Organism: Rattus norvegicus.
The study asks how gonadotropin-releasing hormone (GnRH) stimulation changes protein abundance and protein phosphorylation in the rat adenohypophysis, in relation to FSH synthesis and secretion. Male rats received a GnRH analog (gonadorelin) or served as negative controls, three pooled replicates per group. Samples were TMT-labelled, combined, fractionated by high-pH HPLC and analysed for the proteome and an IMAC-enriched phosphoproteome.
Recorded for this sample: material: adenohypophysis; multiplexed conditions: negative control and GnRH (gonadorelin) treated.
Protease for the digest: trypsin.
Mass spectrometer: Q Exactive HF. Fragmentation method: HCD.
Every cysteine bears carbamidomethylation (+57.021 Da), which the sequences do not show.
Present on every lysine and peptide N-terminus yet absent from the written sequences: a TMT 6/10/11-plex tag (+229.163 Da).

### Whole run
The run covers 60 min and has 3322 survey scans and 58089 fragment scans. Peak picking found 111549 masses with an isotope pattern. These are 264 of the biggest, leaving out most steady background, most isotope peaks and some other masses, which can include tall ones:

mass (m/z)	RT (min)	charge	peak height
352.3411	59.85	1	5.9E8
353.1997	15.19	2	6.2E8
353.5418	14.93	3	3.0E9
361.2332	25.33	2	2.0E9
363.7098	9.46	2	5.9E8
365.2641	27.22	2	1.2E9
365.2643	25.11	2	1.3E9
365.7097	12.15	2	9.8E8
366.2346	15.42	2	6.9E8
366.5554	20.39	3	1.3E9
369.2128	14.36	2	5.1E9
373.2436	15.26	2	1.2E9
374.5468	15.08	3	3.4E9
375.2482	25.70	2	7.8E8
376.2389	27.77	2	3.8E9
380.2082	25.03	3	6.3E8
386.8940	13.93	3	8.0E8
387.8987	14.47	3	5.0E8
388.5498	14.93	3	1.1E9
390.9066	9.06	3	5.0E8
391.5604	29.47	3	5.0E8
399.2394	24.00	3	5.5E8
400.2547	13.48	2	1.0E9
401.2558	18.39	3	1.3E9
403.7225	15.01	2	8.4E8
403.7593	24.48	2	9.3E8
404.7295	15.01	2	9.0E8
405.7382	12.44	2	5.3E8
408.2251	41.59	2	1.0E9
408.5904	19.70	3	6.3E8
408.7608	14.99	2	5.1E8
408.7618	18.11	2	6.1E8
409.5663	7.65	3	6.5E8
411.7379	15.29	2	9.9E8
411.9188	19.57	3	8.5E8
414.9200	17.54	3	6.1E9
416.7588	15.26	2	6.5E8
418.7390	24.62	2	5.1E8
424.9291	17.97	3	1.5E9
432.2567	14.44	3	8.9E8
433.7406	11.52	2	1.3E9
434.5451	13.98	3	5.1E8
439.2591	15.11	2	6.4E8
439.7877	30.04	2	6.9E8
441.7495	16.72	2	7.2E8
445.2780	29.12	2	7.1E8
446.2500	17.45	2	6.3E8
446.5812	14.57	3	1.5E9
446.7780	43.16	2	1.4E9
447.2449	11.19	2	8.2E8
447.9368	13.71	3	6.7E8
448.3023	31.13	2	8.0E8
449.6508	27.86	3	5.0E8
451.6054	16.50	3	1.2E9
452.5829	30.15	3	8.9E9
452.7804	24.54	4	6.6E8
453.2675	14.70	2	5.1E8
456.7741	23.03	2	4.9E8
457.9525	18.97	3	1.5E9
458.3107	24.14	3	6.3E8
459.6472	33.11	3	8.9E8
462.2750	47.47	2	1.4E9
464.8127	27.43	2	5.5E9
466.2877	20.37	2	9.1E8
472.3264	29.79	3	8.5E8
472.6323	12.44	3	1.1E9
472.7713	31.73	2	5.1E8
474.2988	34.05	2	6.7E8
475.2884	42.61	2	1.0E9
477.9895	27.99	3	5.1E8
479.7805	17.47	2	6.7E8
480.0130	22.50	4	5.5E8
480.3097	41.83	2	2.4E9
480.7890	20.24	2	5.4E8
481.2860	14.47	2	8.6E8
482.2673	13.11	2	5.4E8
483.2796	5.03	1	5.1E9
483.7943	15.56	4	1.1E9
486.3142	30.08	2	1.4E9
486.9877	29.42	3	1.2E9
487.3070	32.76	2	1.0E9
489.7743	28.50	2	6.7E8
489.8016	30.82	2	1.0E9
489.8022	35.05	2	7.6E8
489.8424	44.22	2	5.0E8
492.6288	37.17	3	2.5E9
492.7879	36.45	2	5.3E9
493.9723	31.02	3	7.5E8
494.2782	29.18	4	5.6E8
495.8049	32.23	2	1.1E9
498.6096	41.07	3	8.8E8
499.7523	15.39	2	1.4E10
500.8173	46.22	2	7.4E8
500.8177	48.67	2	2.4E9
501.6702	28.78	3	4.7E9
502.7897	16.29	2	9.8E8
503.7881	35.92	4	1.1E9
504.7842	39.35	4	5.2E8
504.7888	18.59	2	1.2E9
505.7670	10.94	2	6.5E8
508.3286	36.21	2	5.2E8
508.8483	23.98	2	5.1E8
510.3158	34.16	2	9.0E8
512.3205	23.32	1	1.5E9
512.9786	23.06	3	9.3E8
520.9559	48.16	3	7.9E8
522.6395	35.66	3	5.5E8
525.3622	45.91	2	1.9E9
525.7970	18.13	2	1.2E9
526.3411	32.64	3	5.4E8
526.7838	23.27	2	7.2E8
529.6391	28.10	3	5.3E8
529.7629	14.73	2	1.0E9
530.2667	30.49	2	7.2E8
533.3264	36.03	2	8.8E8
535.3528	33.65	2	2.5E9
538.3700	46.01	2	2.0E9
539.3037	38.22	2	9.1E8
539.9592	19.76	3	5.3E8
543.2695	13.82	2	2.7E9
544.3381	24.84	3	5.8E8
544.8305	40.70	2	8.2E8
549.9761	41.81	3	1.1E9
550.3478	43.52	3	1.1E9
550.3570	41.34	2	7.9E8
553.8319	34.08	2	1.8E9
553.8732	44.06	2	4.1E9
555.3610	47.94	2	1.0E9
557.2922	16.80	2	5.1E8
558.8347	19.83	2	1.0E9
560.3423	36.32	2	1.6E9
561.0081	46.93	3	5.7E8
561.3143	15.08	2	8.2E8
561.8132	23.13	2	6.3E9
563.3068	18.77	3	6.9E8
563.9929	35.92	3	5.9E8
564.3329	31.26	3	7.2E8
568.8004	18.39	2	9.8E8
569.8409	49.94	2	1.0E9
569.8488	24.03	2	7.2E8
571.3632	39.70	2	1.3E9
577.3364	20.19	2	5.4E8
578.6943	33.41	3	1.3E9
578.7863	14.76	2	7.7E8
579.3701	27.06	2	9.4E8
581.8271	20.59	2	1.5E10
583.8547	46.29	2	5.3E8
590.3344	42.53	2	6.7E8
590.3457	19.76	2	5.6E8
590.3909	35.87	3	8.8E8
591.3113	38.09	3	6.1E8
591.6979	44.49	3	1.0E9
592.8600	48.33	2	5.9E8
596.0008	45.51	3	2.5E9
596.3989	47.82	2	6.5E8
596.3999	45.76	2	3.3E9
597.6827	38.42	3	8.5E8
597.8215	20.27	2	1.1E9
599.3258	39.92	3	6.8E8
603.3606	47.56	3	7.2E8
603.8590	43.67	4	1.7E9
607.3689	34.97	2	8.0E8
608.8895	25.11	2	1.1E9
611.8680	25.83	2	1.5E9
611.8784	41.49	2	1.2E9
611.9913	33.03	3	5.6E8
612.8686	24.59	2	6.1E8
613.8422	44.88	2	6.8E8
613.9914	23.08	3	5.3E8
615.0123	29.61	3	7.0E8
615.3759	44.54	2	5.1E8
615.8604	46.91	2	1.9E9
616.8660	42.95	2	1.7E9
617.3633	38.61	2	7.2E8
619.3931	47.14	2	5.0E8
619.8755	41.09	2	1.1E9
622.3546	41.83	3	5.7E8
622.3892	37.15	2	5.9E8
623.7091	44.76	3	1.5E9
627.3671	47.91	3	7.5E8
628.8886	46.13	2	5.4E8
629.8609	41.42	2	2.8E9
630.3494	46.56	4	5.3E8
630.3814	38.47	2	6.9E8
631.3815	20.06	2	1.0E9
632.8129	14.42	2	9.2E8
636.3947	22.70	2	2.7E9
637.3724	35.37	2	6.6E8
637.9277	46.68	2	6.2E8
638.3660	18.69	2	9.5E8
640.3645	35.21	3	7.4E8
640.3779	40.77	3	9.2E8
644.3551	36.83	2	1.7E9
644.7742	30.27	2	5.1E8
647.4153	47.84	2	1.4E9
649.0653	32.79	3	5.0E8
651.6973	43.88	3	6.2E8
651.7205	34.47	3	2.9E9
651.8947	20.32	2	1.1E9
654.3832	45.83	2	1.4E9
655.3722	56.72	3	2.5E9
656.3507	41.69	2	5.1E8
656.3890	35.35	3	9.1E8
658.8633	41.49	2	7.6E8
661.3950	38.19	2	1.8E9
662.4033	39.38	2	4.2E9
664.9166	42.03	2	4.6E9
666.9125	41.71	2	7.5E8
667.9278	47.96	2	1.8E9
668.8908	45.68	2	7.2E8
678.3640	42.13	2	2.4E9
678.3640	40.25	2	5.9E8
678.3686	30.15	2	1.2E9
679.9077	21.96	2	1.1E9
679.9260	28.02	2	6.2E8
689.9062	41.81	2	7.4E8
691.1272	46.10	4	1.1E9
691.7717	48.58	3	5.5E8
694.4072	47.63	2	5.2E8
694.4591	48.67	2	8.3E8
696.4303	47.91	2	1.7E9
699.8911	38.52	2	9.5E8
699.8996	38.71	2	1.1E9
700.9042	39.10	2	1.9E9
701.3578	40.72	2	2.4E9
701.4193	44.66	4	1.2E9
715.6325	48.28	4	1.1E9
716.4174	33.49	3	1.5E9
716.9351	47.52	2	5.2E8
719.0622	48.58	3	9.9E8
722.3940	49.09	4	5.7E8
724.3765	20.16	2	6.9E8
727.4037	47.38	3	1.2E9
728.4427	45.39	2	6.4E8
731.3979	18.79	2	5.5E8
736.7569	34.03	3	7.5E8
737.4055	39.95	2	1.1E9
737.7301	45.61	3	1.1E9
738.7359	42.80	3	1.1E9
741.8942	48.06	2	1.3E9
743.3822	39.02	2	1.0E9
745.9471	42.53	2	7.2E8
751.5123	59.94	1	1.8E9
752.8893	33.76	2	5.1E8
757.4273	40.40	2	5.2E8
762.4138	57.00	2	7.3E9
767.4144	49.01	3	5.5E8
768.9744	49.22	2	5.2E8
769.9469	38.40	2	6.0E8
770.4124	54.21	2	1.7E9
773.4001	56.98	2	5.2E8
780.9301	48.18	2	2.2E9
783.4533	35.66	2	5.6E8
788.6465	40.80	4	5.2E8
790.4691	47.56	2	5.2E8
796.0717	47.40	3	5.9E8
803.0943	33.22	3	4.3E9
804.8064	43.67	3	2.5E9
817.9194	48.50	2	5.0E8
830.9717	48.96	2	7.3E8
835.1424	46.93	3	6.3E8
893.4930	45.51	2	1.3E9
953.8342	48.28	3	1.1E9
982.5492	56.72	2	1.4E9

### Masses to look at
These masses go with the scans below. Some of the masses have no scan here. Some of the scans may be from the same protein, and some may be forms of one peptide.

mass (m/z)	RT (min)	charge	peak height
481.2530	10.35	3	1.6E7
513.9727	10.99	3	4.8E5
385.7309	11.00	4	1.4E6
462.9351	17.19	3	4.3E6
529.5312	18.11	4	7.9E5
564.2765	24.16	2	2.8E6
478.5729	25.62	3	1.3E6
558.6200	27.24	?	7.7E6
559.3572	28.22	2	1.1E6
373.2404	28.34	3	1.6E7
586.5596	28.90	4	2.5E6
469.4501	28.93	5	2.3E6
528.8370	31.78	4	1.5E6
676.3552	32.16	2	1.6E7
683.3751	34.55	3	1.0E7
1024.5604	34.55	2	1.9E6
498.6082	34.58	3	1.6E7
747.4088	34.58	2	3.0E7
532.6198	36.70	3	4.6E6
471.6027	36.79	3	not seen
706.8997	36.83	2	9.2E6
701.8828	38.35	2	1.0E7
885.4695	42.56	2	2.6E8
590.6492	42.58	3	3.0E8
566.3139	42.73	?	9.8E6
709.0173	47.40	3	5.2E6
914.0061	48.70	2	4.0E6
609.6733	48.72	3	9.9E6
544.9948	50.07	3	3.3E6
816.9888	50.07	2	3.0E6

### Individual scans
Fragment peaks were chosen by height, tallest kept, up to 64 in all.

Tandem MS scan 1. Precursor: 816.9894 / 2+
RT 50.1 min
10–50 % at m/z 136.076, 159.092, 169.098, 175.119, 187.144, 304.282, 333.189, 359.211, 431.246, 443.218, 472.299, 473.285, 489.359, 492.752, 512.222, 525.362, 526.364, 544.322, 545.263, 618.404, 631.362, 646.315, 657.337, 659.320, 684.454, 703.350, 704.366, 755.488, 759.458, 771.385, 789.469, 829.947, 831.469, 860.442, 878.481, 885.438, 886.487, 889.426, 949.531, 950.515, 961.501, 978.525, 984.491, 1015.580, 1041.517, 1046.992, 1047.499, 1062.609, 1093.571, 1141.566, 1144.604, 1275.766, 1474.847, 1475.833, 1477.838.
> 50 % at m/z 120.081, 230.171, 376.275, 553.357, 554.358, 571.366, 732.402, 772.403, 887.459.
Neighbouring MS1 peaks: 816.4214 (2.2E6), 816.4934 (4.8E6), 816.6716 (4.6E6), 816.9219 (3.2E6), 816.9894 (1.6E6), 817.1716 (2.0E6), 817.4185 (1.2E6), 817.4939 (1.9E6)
Assignments: y1 +K = 376.275; y2 +L = 489.359; y3 +E = 618.404; y5 +ME = 878.481; y6 +A = 949.531; y7 +I = 1062.609; b1 +E = 359.211; b2 +L = 472.299; b3 +V = 571.366; b4 +I = 684.454; b5 +A = 755.488; b7 +ME = 1015.580; b8 +E = 1144.604; b3-18 = 553.357; cleaved tag = 230.171
Ranked matches:
  ELVIAMEELK 99%
Source protein: Exocyst complex component (Exoc6b, A0ABK0M2U2)
Likely also present: GDGAELIWDKDDPPAMDFVTSAANLR (4+), giving y1 = 175.119; y4 = 473.285; y5 = 544.322; b5 = 659.320; y7 = 732.402; b6 = 772.403; y8 = 831.469; y10 = 1093.571

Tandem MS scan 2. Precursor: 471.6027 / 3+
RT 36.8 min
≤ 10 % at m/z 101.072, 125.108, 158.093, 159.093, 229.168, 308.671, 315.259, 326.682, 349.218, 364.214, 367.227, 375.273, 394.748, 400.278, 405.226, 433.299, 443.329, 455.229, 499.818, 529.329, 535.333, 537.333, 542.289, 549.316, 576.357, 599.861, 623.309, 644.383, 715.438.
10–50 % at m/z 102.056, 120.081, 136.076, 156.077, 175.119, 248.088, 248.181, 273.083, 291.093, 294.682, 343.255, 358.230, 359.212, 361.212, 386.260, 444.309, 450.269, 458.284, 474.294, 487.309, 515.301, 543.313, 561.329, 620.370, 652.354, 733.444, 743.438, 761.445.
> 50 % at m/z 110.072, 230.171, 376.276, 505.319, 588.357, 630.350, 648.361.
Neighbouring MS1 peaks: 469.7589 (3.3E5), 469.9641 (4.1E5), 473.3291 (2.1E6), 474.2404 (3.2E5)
Assignments: y1 +K = 376.276; y2 +E = 505.319; y3 +M[+15.9949] = 652.354; y3^2 = 326.682; b1 +M = 361.212; b2 +L = 474.294; b3 +S = 561.329; b4 +S = 648.361; b5 +I = 761.445; y2-18 = 487.309; y3-64 = 588.357; y3-64^2 = 294.682; b3-18 = 543.313; b4-18 = 630.350; b5-18 = 743.438; a4 = 620.370; a5 = 733.444; precursor-64^3 = 450.269; imm E = 102.056; cleaved tag = 230.171
Ranked matches:
  MLSSIM[+15.9949]EK 99%
Source protein: Adenylate kinase isoenzyme 1 (Ak1, P39069)

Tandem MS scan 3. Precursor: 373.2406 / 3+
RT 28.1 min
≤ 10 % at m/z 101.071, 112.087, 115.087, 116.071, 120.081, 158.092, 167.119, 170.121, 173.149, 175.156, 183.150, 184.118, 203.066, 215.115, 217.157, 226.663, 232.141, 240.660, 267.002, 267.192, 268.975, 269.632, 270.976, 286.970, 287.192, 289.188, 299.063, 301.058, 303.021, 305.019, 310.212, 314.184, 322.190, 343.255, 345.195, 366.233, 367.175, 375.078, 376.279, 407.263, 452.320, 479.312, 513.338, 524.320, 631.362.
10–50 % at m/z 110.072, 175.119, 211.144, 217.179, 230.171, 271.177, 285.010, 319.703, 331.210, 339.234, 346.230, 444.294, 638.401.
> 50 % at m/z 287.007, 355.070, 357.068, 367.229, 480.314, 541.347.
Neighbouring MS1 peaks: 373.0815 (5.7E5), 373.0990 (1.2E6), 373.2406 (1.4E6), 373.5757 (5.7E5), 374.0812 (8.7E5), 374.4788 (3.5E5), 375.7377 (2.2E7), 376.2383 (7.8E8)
Assignments: y1 +R = 175.119; y2 +G = 232.141; y3 +V = 331.210; y4 +L = 444.294; y5 +P = 541.347; y5^2 = 271.177; y6 +P = 638.401; y6^2 = 319.703; b1 +H = 367.229; b1^2 = 184.118; b2 +L = 480.314; b2^2 = 240.660; b3^2 +P = 289.188; y1-17 = 158.092; y2-17 = 215.115; y3-17 = 314.184; y5-17 = 524.320; a1 = 339.234; a2 = 452.320; internal LP-28 = 183.150; internal LP = 211.144; internal PLV = 310.212; internal PPLV = 407.263; imm H = 110.072; imm R-17 = 112.087; cleaved tag = 230.171
Ranked matches:
  HLPPLVGR 99%
Source protein: Sideroflexin-3 (Sfxn3, Q9JHY2)

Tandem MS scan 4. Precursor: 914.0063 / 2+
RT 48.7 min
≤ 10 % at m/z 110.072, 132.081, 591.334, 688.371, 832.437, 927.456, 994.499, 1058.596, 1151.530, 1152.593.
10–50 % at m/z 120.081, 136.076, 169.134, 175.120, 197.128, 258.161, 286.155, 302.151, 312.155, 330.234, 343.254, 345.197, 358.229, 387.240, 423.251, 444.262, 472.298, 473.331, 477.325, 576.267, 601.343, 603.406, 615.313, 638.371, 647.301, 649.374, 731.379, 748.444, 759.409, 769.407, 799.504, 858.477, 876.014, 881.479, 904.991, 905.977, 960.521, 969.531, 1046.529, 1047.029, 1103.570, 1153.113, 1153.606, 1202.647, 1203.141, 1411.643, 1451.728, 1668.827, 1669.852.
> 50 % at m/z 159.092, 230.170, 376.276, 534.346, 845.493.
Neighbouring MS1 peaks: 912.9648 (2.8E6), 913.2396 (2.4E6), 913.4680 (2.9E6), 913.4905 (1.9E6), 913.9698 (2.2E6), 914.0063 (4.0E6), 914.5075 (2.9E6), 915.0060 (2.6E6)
Assignments: y1 +K = 376.276; y3 +FD = 638.371; y4 +M = 769.407; y6 +TV = 969.531; b1 +L = 343.254; b2 +E = 472.298; b3 +E = 601.343; b4 +S = 688.371; b5 +A = 759.409; b6 +V = 858.477; b8 +TV = 1058.596; b11 +MFD = 1451.728; precursor-18^2 = 904.991; imm F = 120.081; cleaved tag = 230.170
Ranked matches:
  LEESAVTVMFDK 99%
Source protein: Methionine adenosyltransferase 2 subunit beta (Mat2b, Q5U2R0)
Likely also present: QPCPSQYSAIKEEDLVVWVDPVDGTK (4+), giving y2 = 477.325; y3 = 534.346; b3 = 615.313; y4 = 649.374; y5 = 748.444; y6 = 845.493; b6 = 927.456; y7 = 960.521

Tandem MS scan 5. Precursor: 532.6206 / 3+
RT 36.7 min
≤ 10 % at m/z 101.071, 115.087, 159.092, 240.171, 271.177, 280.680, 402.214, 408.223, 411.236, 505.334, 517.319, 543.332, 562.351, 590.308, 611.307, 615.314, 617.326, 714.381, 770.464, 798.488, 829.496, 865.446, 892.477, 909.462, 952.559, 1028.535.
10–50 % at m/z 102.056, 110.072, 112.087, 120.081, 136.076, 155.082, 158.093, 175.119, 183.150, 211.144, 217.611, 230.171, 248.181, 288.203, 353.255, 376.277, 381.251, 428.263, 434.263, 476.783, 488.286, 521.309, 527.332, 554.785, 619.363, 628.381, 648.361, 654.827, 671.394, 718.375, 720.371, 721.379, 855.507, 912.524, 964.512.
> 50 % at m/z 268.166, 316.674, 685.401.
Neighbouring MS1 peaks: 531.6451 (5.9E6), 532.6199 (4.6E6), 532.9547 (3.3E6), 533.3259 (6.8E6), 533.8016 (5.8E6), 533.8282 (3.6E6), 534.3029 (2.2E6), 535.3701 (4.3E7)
Assignments: y1 +R = 175.119; y2 +L = 288.203; y4 +AE = 488.286; y5 +E = 617.326; y6 +T = 718.375; y7 +F = 865.446; y8 +V = 964.512; b2 +RM = 517.319; b3^2 +D = 316.674; b7^2 = 554.785; b8^2 +A = 590.308; b9^2 +E = 654.827; y1-17 = 158.093; y2-17 = 271.177; b3-17 = 615.314; b4-17 = 714.381; imm E = 102.056; imm R-17 = 112.087; imm F = 120.081; cleaved tag = 230.171
Ranked matches:
  RMDVFTEAELR 99%
Source protein: Conserved oligomeric Golgi complex subunit 8 (Cog8, A6IYY8)

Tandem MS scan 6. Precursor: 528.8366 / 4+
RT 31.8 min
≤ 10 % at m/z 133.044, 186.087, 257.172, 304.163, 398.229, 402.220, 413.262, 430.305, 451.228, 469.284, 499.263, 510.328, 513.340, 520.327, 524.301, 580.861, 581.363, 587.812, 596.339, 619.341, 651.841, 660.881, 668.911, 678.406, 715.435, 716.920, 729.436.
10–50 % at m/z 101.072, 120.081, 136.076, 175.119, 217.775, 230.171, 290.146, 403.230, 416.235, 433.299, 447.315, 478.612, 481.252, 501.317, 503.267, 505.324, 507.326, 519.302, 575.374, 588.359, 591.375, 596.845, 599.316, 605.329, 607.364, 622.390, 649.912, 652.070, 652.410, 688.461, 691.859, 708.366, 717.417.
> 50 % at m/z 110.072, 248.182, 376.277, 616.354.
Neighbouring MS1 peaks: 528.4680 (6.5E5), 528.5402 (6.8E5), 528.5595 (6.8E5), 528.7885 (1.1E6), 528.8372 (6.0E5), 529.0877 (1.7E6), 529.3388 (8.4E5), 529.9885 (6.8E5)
Assignments: no assignments
Ranked matches: no peptide assigned

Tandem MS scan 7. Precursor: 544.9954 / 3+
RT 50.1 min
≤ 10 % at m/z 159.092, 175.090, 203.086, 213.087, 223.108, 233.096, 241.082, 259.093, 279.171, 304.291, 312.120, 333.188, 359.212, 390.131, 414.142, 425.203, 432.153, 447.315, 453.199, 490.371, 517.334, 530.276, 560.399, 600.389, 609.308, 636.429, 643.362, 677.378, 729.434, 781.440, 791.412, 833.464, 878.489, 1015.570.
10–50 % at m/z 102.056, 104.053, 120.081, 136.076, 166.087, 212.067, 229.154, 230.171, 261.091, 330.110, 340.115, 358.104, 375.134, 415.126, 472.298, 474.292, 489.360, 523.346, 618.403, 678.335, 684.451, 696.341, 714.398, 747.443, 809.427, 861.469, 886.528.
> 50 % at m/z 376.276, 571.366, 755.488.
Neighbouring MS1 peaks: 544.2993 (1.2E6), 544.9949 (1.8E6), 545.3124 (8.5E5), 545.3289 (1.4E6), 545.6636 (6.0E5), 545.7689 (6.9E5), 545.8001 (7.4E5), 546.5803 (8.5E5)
The same neutral mass as scan 1, at another charge and at about the same time. Shared peaks include that scan's b3, b4, b5, b7, y1, y2, y3 and y5.
Assignments: y1 +K = 376.276; y2 +L = 489.360; y3 +E = 618.403; y4 +E = 747.443; y5 +M = 878.489; b1 +E = 359.212; b2 +L = 472.298; b3 +V = 571.366; b4 +I = 684.451; b5 +A = 755.488; b6 +M = 886.528; b7 +E = 1015.570; y3-18 = 600.389; y4-18 = 729.434; internal AM-28 = 175.090; internal AM = 203.086; internal ME-28 = 233.096; internal EE-18 = 241.082; internal EE = 259.093; internal ME = 261.091; internal MEE = 390.131; imm E = 102.056; imm M = 104.053; cleaved tag = 230.171
Ranked matches:
  ELVIAMEELK 99%
Source protein: Exocyst complex component (Exoc6b, A0ABK0M2U2)

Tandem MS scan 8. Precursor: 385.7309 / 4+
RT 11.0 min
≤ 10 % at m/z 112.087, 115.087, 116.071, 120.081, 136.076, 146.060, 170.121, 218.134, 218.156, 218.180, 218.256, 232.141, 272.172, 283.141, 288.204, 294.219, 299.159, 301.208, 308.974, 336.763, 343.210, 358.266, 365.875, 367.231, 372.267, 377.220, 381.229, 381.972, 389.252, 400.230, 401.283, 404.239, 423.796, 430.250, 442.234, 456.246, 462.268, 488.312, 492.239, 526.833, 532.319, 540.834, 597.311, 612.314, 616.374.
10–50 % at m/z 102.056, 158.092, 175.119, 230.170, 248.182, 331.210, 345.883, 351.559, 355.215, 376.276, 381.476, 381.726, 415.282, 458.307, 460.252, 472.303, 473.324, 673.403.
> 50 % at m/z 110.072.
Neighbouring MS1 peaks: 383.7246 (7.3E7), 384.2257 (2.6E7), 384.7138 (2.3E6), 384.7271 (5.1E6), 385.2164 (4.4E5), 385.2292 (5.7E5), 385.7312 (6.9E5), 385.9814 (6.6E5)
Assignments: y1 +R = 175.119; y3 +GV = 331.210; y4 +E = 460.252; y5 +H = 597.311; y5^2 = 299.159; b1^2 +K = 294.219; b3^2 +IE = 415.282; b4^2 +N = 472.303; b5^2 +H = 540.834; y1-17 = 158.092; b5-17^2 = 532.319; precursor-18^4 = 381.229; precursor-17^4 = 381.476; imm E = 102.056; imm H = 110.072; imm R-17 = 112.087; cleaved tag = 230.170; precursor-17^4 isotope = 381.726
Ranked matches:
  KIENHEGVR 99%
Source protein: Pyruvate kinase PKM (Pkm, P11980)

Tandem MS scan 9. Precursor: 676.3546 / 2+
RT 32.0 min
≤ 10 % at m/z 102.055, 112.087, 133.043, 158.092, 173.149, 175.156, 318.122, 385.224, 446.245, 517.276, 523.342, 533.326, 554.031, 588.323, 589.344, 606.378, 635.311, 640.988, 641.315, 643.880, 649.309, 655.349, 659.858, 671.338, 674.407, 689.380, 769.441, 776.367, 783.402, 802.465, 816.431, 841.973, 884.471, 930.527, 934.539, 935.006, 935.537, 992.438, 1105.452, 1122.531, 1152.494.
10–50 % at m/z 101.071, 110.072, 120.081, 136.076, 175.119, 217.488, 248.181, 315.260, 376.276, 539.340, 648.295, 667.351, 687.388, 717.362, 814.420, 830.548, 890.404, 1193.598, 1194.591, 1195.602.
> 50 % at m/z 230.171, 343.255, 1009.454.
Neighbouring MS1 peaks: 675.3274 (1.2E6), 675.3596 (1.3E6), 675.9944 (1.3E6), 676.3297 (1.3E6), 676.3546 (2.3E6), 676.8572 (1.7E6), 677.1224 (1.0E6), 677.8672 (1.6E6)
Assignments: y1 +R = 175.119; y8 = 1009.454; b1 +L = 343.255; b4 +PSF = 674.407; b5 +Q = 802.465; b6 +Q = 930.527; y1-17 = 158.092; y2-17 = 318.122; a1 = 315.260; precursor-18^2 = 667.351; imm Q = 101.071; imm R-17 = 112.087; imm F = 120.081; imm C(cam) = 133.043; cleaved tag = 230.171
Ranked matches:
  LPSFQQSCR 99%
Source protein: Conserved oligomeric Golgi complex subunit 8 (Cog8, A6IYY8)

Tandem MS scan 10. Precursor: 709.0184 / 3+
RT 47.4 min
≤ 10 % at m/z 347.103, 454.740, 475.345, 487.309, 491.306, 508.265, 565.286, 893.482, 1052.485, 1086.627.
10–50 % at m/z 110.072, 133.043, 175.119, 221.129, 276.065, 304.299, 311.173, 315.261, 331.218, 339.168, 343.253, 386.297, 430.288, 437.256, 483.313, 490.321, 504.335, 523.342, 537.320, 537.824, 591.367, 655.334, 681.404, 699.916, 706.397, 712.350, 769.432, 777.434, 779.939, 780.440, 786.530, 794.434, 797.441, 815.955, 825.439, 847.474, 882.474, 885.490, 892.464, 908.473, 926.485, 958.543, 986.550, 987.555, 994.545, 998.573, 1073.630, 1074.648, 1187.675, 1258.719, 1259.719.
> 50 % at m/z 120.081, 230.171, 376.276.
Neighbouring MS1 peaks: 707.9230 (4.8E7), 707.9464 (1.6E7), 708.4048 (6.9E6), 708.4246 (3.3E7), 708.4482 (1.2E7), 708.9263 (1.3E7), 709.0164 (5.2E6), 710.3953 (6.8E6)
Assignments: y1 +K = 376.276; y2 +Q = 504.335; y3 +S = 591.367; y4 +D = 706.397; y5 +A = 777.434; y6 +D = 892.464; y7 +C = 1052.485; b2 +DY = 508.265; b3 +F = 655.334; b4 +G = 712.350; b5 +L = 825.439; b6 +T = 926.485; y2-17 = 487.309; b6-18 = 908.473; a5 = 797.441; internal CDA = 347.103; imm F = 120.081; imm C(cam) = 133.043; cleaved tag = 230.171
Ranked matches:
  DYFGLTFCDADSQK 99%
Source protein: Band 4.1-like protein 1 (Epb41l1, Q9WTP0)

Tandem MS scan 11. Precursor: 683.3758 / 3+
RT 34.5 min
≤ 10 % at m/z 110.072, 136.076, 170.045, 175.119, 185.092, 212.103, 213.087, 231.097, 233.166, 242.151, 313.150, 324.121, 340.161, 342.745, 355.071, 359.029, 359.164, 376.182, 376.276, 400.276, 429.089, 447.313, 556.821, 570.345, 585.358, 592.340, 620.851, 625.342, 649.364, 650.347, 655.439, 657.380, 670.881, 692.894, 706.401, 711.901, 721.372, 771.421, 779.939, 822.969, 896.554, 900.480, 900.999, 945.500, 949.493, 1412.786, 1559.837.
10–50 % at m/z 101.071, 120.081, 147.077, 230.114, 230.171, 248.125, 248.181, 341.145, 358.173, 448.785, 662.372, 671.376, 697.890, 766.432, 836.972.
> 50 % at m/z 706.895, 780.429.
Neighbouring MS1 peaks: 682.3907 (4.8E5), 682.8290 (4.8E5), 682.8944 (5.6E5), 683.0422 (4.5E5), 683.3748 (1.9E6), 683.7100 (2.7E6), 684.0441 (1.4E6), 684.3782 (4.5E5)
Assignments: y1 +Q = 147.077; y2 +T = 248.125; y3 +Q = 376.182; b2^2 +PK = 342.745; b4 +PD = 896.554; b4^2 = 448.785; b6^2 +SE = 556.821; b7^2 +A = 592.340; b8^2 +G = 620.851; b9^2 +T = 671.376; b10 +A = 1412.786; b10^2 = 706.895; b11 +F = 1559.837; b11^2 = 780.429; b12^2 +I = 836.972; b13^2 +Q = 900.999; y2-18 = 230.114; y2-17 = 231.097; y3-18 = 358.173; b9-18^2 = 662.372; b10-18^2 = 697.890; b11-18^2 = 771.421; internal PD-28 = 185.092; internal PD = 213.087; internal IQ = 242.151; internal KPD = 570.345; internal KPDS = 657.380; imm Q = 101.071; imm F = 120.081; cleaved tag = 230.171
Ranked matches:
  PKPDSEAGTAFIQTQ 99%
Source protein: Pyruvate kinase PKM (Pkm, P11980)

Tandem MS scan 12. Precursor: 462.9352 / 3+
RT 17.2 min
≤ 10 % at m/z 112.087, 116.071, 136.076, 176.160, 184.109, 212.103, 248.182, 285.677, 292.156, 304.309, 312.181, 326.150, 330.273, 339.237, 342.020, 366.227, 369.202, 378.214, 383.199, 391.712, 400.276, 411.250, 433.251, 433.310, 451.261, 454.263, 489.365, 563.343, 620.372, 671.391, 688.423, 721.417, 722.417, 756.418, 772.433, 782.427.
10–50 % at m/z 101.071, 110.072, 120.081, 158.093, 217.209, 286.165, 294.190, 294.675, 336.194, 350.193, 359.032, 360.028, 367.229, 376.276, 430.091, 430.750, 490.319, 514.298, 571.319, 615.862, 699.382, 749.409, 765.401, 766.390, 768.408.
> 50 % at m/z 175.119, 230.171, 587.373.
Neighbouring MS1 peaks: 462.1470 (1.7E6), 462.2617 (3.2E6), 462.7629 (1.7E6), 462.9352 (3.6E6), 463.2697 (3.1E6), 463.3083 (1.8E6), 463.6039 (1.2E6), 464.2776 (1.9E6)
Assignments: y1 +K = 376.276; y2 +N = 490.319; y3 +P = 587.373; y3^2 = 294.190; y4 +T = 688.423; b1 +H = 367.229; b2 +F = 514.298; b3 +G = 571.319; b3^2 = 286.165; b4 +Q = 699.382; b4^2 = 350.193; y3-17^2 = 285.677; y4-17 = 671.391; b5-18^2 = 391.712; a1 = 339.237; internal PN-28 = 184.109; internal PN = 212.103; imm Q = 101.071; imm H = 110.072; imm F = 120.081; cleaved tag = 230.171
Ranked matches:
  HFGQTPNK 99%
Source protein: Regulation of nuclear pre-mRNA domain containing 2 (Rprd2, A0A0G2JTD1)

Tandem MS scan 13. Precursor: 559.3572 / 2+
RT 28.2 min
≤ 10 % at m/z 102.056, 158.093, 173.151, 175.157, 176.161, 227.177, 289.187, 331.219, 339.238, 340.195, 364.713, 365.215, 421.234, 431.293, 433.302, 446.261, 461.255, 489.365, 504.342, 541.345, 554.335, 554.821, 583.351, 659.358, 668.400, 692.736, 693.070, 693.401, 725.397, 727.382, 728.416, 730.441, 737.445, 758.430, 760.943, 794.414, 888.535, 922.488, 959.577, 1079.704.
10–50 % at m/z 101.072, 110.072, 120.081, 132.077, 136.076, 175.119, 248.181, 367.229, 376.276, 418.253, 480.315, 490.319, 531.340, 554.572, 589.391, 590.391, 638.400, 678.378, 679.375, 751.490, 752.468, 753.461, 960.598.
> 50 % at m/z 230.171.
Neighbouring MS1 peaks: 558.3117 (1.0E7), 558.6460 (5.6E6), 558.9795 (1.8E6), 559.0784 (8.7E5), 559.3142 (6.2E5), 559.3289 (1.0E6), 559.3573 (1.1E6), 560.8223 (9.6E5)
Same neutral mass as scan 3, at another charge and at about the same time. Recurring here: scan 3's b1, b2, y1, y5 and y6.
Assignments: y1 +R = 175.119; y5 = 541.345; y6 +P = 638.400; y7 +L = 751.490; b1 +H = 367.229; b2 +L = 480.315; y1-17 = 158.093; a1 = 339.238; imm H = 110.072; cleaved tag = 230.171
Ranked matches:
  HLPPLVGR 95%
Source protein: Sideroflexin-3 (Sfxn3, Q9JHY2)

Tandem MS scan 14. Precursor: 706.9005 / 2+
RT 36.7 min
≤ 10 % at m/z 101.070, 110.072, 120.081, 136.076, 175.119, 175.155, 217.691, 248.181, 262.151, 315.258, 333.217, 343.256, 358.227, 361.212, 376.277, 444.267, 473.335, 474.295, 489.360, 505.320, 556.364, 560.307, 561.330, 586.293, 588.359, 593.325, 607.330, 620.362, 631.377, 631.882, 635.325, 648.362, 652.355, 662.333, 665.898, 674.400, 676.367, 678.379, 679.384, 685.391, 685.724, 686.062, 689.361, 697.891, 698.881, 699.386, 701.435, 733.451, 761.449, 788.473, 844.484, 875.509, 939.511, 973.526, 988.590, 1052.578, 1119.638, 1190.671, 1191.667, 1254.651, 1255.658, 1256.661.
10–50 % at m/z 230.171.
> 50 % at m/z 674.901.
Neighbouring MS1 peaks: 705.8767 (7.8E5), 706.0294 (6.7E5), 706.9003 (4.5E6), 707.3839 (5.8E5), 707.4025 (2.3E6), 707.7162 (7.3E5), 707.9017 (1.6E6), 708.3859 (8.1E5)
The same neutral mass as scan 2, at another charge and at about the same time. The peaks in common include that scan's b1, b2, b3, b4, b5, y1, y2 and y3.
Assignments: y1 +K = 376.277; y2 +E = 505.320; y3 +M[+15.9949] = 652.355; y6 +SSI = 939.511; y7 +L = 1052.578; b1 +M = 361.212; b2 +L = 474.295; b3 +S = 561.330; b4 +S = 648.362; b5 +I = 761.449; y3-64 = 588.359; y3-17 = 635.325; y5-64 = 788.473; y6-64 = 875.509; y7-64 = 988.590; b6-64 = 844.484; b7-64 = 973.526; a1 = 333.217; a4 = 620.362; a5 = 733.451; precursor-64^2 = 674.901; precursor-18^2 = 697.891; cleaved tag = 230.171
Ranked matches:
  MLSSIM[+15.9949]EK 90%
Source protein: Adenylate kinase isoenzyme 1 (Ak1, P39069)

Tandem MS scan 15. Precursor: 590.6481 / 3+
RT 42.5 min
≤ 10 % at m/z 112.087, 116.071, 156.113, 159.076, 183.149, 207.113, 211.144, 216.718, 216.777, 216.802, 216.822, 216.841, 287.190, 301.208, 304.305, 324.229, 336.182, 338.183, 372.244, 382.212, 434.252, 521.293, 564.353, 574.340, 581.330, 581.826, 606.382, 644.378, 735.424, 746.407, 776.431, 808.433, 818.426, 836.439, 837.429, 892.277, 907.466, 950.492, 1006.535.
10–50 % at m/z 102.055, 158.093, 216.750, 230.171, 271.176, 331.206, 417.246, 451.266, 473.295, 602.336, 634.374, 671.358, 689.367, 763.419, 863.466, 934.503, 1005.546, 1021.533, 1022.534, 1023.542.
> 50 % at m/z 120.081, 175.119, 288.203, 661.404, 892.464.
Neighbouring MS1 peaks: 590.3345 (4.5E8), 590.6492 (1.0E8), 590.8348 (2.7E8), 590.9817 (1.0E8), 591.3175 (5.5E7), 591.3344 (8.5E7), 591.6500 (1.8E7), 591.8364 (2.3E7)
Assignments: y1 +R = 175.119; y2 +Y = 338.183; y3 +L = 451.266; y4 +I = 564.353; y5 +P = 661.404; y5^2 = 331.206; y6 +D = 776.431; y7 +S = 863.466; y8 +A = 934.503; b1 +A = 301.208; b2 +A = 372.244; b3 +T = 473.295; b4 +E = 602.336; b5 +S = 689.367; b6 +F = 836.439; b7 +A = 907.466; y1-17 = 158.093; y5-17 = 644.378; b5-18 = 671.358; b6-18 = 818.426; a4 = 574.340; internal AS = 159.076; internal PI-28 = 183.149; internal PI = 211.144; internal PIL = 324.229; imm E = 102.055; imm R-17 = 112.087; imm F = 120.081; cleaved tag = 230.171
Ranked matches:
  AATESFASDPILYR 99%
Source protein: Pyruvate kinase PKM (Pkm, P11980)

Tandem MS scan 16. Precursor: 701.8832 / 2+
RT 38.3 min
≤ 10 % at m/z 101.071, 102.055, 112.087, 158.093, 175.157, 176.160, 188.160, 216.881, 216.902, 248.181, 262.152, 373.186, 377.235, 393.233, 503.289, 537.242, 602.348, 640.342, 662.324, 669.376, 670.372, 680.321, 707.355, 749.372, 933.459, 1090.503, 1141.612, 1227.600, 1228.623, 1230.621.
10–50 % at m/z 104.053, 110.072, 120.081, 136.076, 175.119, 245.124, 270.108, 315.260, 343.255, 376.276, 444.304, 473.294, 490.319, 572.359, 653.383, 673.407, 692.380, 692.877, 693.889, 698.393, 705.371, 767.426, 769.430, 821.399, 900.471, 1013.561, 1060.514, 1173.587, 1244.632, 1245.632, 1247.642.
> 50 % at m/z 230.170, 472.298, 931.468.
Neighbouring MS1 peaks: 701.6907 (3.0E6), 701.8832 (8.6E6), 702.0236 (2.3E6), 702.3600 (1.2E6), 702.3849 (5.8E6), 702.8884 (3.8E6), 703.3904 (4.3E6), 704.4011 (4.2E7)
Assignments: y1 +R = 175.119; y2 +S = 262.152; y4 +LQ = 503.289; y6 +AM = 705.371; y8 +PE = 931.468; y9 +E = 1060.514; b1 +I = 343.255; b2 +E = 472.298; b4 +PE = 698.393; b5 +A = 769.430; b6 +M = 900.471; b7 +L = 1013.561; b8 +Q = 1141.612; y1-17 = 158.093; y2-17 = 245.124; y3-17 = 373.186; a1 = 315.260; a2 = 444.304; precursor-18^2 = 692.877; imm Q = 101.071; imm E = 102.055; imm M = 104.053; imm R-17 = 112.087; cleaved tag = 230.170
Ranked matches:
  IEPEAMLQSR 99%
Source protein: Band 4.1-like protein 1 (Epb41l1, Q9WTP0)
Likely also present: YANENPGDFVNYNK (3+), giving y1 = 376.276; y2 = 490.319; y3 = 653.383; b4 = 707.355; y4 = 767.426; b5 = 821.399; b8 = 1090.503

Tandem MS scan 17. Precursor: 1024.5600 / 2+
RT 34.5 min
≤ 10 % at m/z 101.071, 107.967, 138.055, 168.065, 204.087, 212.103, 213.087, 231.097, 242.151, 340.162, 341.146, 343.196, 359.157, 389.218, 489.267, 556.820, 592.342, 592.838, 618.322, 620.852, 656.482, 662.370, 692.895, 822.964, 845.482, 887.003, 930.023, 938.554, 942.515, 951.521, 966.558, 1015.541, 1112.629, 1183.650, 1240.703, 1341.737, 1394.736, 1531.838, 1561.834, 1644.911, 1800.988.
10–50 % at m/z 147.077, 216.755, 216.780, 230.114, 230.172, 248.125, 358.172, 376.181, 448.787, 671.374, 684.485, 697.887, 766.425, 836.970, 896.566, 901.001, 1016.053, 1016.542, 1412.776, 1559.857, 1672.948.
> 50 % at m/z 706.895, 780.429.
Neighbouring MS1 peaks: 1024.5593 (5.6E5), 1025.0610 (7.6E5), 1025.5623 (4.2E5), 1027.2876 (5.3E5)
The same neutral mass as scan 11, in a different charge state and at about the same time. Recurring here: scan 11's b10^2, b11, b11^2, b12^2, b13^2, y1, y2 and y3.
Assignments: y1 +Q = 147.077; y2 +T = 248.125; y3 +Q = 376.181; y4 +I = 489.267; b2 +PK = 684.485; b4 +PD = 896.566; b6 +SE = 1112.629; b7^2 +A = 592.342; b8 +G = 1240.703; b8^2 = 620.852; b9 +T = 1341.737; b9^2 = 671.374; b10 +A = 1412.776; b10^2 = 706.895; b11 +F = 1559.857; b11^2 = 780.429; b12 +I = 1672.948; b12^2 = 836.970; b13 +Q = 1800.988; b13^2 = 901.001; b14^2 +T = 951.521; y2-18 = 230.114; y2-17 = 231.097; y3-18 = 358.172; y3-17 = 359.157; y5-18 = 618.322; b5-17 = 966.558; b9-18^2 = 662.370; b10-18^2 = 697.887; b14-18^2 = 942.515; a2 = 656.482; precursor-18^2 = 1015.541; precursor-17^2 = 1016.053; internal PD = 213.087; internal IQ = 242.151; internal IQT = 343.196; internal FIQ = 389.218; imm Q = 101.071; cleaved tag = 230.172; b7^2 isotope = 592.838
Ranked matches:
  PKPDSEAGTAFIQTQ 99%
Source protein: Pyruvate kinase PKM (Pkm, P11980)

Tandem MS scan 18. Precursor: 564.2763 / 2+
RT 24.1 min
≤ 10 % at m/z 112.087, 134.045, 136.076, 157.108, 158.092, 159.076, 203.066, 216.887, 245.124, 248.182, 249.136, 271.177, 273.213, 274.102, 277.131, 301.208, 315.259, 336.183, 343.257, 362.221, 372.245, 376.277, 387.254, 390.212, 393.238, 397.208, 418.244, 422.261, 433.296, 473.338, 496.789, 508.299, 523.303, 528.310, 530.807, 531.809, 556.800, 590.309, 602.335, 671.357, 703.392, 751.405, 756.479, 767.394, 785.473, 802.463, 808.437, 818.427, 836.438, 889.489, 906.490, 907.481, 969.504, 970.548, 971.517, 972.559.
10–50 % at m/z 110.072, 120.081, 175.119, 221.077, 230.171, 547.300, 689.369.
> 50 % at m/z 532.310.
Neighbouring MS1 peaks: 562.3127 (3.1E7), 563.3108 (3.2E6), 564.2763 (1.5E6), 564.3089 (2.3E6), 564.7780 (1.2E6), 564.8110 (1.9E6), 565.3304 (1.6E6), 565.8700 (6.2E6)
Against scan 15, this peptide measures about 642.38 Da lighter. The peaks in common include scan 15's b1, b2, b4, b5, b6 and b7. Moved by the same mass: that scan's y6 to 134.045 (y1 here), y7 to 221.077 (y2 here).
Assignments: y1 +D = 134.045; y2 +S = 221.077; b1 +A = 301.208; b2 +A = 372.245; b4 +TE = 602.335; b5 +S = 689.369; b6 +F = 836.438; b7 +A = 907.481; y2-18 = 203.066; y3-18 = 274.102; b5-18 = 671.357; b6-18 = 818.427; a1 = 273.213; imm F = 120.081; cleaved tag = 230.171
Ranked matches:
  AATESFASD 99%
Source protein: Pyruvate kinase PKM (Pkm, P11980)

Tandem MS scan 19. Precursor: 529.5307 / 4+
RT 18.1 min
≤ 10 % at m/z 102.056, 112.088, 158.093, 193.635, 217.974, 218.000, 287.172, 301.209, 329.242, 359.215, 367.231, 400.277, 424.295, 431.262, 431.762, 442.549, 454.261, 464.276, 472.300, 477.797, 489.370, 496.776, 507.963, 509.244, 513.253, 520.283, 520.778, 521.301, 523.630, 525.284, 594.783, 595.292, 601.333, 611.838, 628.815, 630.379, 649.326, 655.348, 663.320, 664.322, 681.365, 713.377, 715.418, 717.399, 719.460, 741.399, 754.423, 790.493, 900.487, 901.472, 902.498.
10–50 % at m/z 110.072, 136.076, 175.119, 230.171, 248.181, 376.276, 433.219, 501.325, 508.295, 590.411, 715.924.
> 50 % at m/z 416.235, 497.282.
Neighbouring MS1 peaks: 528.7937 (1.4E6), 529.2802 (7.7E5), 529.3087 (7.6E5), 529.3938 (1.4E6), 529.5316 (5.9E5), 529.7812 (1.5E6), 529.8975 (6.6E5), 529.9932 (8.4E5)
Assignments: y1 +K = 376.276; y2 +I = 489.370; y3 +T = 590.411; y4 +E = 719.460; y5 +A = 790.493; b2 +FS = 464.276; b3 +H = 601.333; b7^2 = 513.253; b8^2 +Y = 594.783; b9^2 +H = 663.320; b9^3 = 442.549; b11^3 +AE = 509.244; b5-18 = 741.399; precursor-17^4 = 525.284; imm E = 102.056; imm H = 110.072; imm Y = 136.076; cleaved tag = 230.171
Ranked matches:
  FSHGTHEYHAETIK 99%
Source protein: Pyruvate kinase PKM (Pkm, P11980)

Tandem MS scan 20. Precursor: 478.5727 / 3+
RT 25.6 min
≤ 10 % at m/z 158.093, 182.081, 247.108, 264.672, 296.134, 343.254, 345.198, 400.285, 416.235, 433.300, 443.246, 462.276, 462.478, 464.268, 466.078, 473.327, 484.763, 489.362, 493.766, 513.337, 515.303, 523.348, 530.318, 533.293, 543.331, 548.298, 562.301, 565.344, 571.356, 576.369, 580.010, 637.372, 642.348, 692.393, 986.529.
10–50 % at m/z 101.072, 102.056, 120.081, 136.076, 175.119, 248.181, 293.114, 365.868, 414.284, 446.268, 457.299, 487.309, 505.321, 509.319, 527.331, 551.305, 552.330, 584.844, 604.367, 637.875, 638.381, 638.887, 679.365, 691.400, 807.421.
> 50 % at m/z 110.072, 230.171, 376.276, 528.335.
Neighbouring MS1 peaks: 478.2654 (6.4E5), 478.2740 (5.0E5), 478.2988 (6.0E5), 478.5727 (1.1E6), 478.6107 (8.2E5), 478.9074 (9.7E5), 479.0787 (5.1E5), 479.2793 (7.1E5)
Assignments: y1 +Y = 182.081; b1 +L = 343.254; b2 +N = 457.299; b3 +F = 604.367; b4 +S = 691.400; b6^2 +HG = 443.246; b7 +T = 986.529; b7^2 = 493.766; b8^2 +H = 562.301; y2-18 = 293.114; b7-18^2 = 484.763; a3 = 576.369; internal HGT = 296.134; imm E = 102.056; imm H = 110.072; imm F = 120.081; imm Y = 136.076; cleaved tag = 230.171
Ranked matches:
  LNFSHGTHEY 90%
Source protein: Pyruvate kinase PKM (Pkm, P11980)

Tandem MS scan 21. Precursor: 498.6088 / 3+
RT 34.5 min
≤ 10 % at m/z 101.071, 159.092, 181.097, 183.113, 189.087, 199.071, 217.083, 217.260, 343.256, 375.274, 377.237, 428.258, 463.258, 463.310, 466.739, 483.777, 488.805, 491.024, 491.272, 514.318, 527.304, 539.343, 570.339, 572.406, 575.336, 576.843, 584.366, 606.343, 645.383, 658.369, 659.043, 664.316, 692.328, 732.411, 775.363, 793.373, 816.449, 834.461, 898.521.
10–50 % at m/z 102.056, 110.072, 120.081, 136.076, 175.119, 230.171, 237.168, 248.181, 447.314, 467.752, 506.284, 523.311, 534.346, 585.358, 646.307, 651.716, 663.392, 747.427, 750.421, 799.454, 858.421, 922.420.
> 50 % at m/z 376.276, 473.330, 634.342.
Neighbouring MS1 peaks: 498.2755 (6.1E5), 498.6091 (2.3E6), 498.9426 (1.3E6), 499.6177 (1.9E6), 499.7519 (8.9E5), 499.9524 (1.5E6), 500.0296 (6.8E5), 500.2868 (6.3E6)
Assignments: y1 +K = 376.276; y2 +P = 473.330; y2^2 = 237.168; b3 +EM[+15.9949]W = 692.328; b4 +T = 793.373; b5 +E = 922.420; b4-18 = 775.363; b5-64 = 858.421; imm E = 102.056; imm W = 159.092; cleaved tag = 230.171
Ranked matches:
  EM[+15.9949]WTEVPK 99%
Source protein: snRNP core protein D2 (Snrpd2, A0ABK0LAP5)

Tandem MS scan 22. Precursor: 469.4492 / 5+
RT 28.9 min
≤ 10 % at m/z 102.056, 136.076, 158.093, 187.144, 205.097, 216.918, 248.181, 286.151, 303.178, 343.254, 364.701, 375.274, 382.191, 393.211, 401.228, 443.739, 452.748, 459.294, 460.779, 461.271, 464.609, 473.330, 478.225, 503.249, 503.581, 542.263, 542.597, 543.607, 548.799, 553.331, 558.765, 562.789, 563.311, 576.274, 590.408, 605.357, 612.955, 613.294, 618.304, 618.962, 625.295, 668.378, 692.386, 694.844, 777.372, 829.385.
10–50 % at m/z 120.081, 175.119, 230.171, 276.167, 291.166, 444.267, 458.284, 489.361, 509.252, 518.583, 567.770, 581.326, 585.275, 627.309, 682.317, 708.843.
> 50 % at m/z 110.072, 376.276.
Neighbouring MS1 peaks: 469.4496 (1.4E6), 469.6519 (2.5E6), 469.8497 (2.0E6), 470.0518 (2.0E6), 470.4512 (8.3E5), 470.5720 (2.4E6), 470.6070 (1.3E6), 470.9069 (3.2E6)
Compared with scan 19, this peptide measures about 228.12 Da heavier. The peaks in common include scan 19's y1, y2 and y3. Moved by the same mass, divided by the ion's charge: scan 19's b2 to 692.386 (b4 here), b7^2 to 627.309 (b9^2 here), b8^2 to 708.843 (b10^2 here), b9^2 to 777.372 (b11^2 here), b9^3 to 518.583 (b11^3 here).
Assignments: y1 +K = 376.276; y2 +I = 489.361; y3 +T = 590.408; b1 +L = 343.254; b2 +N[+0.9840] = 458.284; b3 +F = 605.357; b4 +S = 692.386; b6^2 +HG = 443.739; b8^2 +TH = 562.789; b9^2 +E = 627.309; b10^2 +Y = 708.843; b11^2 +H = 777.372; b11^3 = 518.583; b12^3 +A = 542.263; b13^3 +E = 585.275; b14^3 +T = 618.962; b9-18^2 = 618.304; imm E = 102.056; imm H = 110.072; imm F = 120.081; imm Y = 136.076; cleaved tag = 230.171; b12^3 isotope = 542.597
Ranked matches:
  LN[+0.9840]FSHGTHEYHAETIK 99%
Source protein: Pyruvate kinase PKM (Pkm, P11980)

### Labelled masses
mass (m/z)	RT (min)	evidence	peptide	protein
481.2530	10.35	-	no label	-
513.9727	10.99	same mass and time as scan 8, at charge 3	KIENHEGVR	Pkm
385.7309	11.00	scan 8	KIENHEGVR	Pkm
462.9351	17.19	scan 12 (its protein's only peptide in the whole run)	HFGQTPNK	Rprd2 (rests on one peptide)
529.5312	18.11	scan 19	FSHGTHEYHAETIK	Pkm
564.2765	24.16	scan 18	AATESFASD	Pkm
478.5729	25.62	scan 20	LNFSHGTHEY	Pkm
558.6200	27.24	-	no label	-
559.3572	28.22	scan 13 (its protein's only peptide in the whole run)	HLPPLVGR	Sfxn3 (rests on one peptide)
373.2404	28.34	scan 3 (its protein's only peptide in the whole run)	HLPPLVGR	Sfxn3 (rests on one peptide)
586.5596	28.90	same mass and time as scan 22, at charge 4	LN[+0.9840]FSHGTHEYHAETIK	Pkm
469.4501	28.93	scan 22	LN[+0.9840]FSHGTHEYHAETIK	Pkm
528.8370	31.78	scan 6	no label	-
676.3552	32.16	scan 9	LPSFQQSCR	Cog8
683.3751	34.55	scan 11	PKPDSEAGTAFIQTQ	Pkm
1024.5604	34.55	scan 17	PKPDSEAGTAFIQTQ	Pkm
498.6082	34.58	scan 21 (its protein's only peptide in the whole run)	EM[+15.9949]WTEVPK	Snrpd2 (rests on one peptide)
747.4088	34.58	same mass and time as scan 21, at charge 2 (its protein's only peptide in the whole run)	EM[+15.9949]WTEVPK	Snrpd2 (rests on one peptide)
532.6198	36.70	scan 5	RMDVFTEAELR	Cog8
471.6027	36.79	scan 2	MLSSIM[+15.9949]EK	Ak1
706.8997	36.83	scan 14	MLSSIM[+15.9949]EK	Ak1
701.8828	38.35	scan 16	IEPEAMLQSR	Epb41l1
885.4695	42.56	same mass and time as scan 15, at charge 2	AATESFASDPILYR	Pkm
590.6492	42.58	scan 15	AATESFASDPILYR	Pkm
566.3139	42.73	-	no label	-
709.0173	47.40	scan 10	DYFGLTFCDADSQK	Epb41l1
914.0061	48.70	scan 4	LEESAVTVMFDK	Mat2b
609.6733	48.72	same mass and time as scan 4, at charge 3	LEESAVTVMFDK	Mat2b
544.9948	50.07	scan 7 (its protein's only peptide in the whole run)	ELVIAMEELK	Exoc6b (rests on one peptide)
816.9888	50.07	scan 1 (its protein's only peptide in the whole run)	ELVIAMEELK	Exoc6b (rests on one peptide)

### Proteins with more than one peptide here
- Scans 5 and 9: 2 peptides of Conserved oligomeric Golgi complex subunit 8 (Cog8, A6IYY8). These scans cover residues 124-132 and 240-250 of its 634 residues.
- Scans 8, 11, 15, 17, 18, 19, 20 and 22: 7 peptides of Pyruvate kinase PKM (Pkm, P11980). These scans cover residues 2-16, 74-89, 93-106 and 270-278 of its 531 residues.
- Scans 10 and 16: 2 peptides of Band 4.1-like protein 1 (Epb41l1, Q9WTP0). These scans cover residues 136-149 and 710-719 of its 879 residues.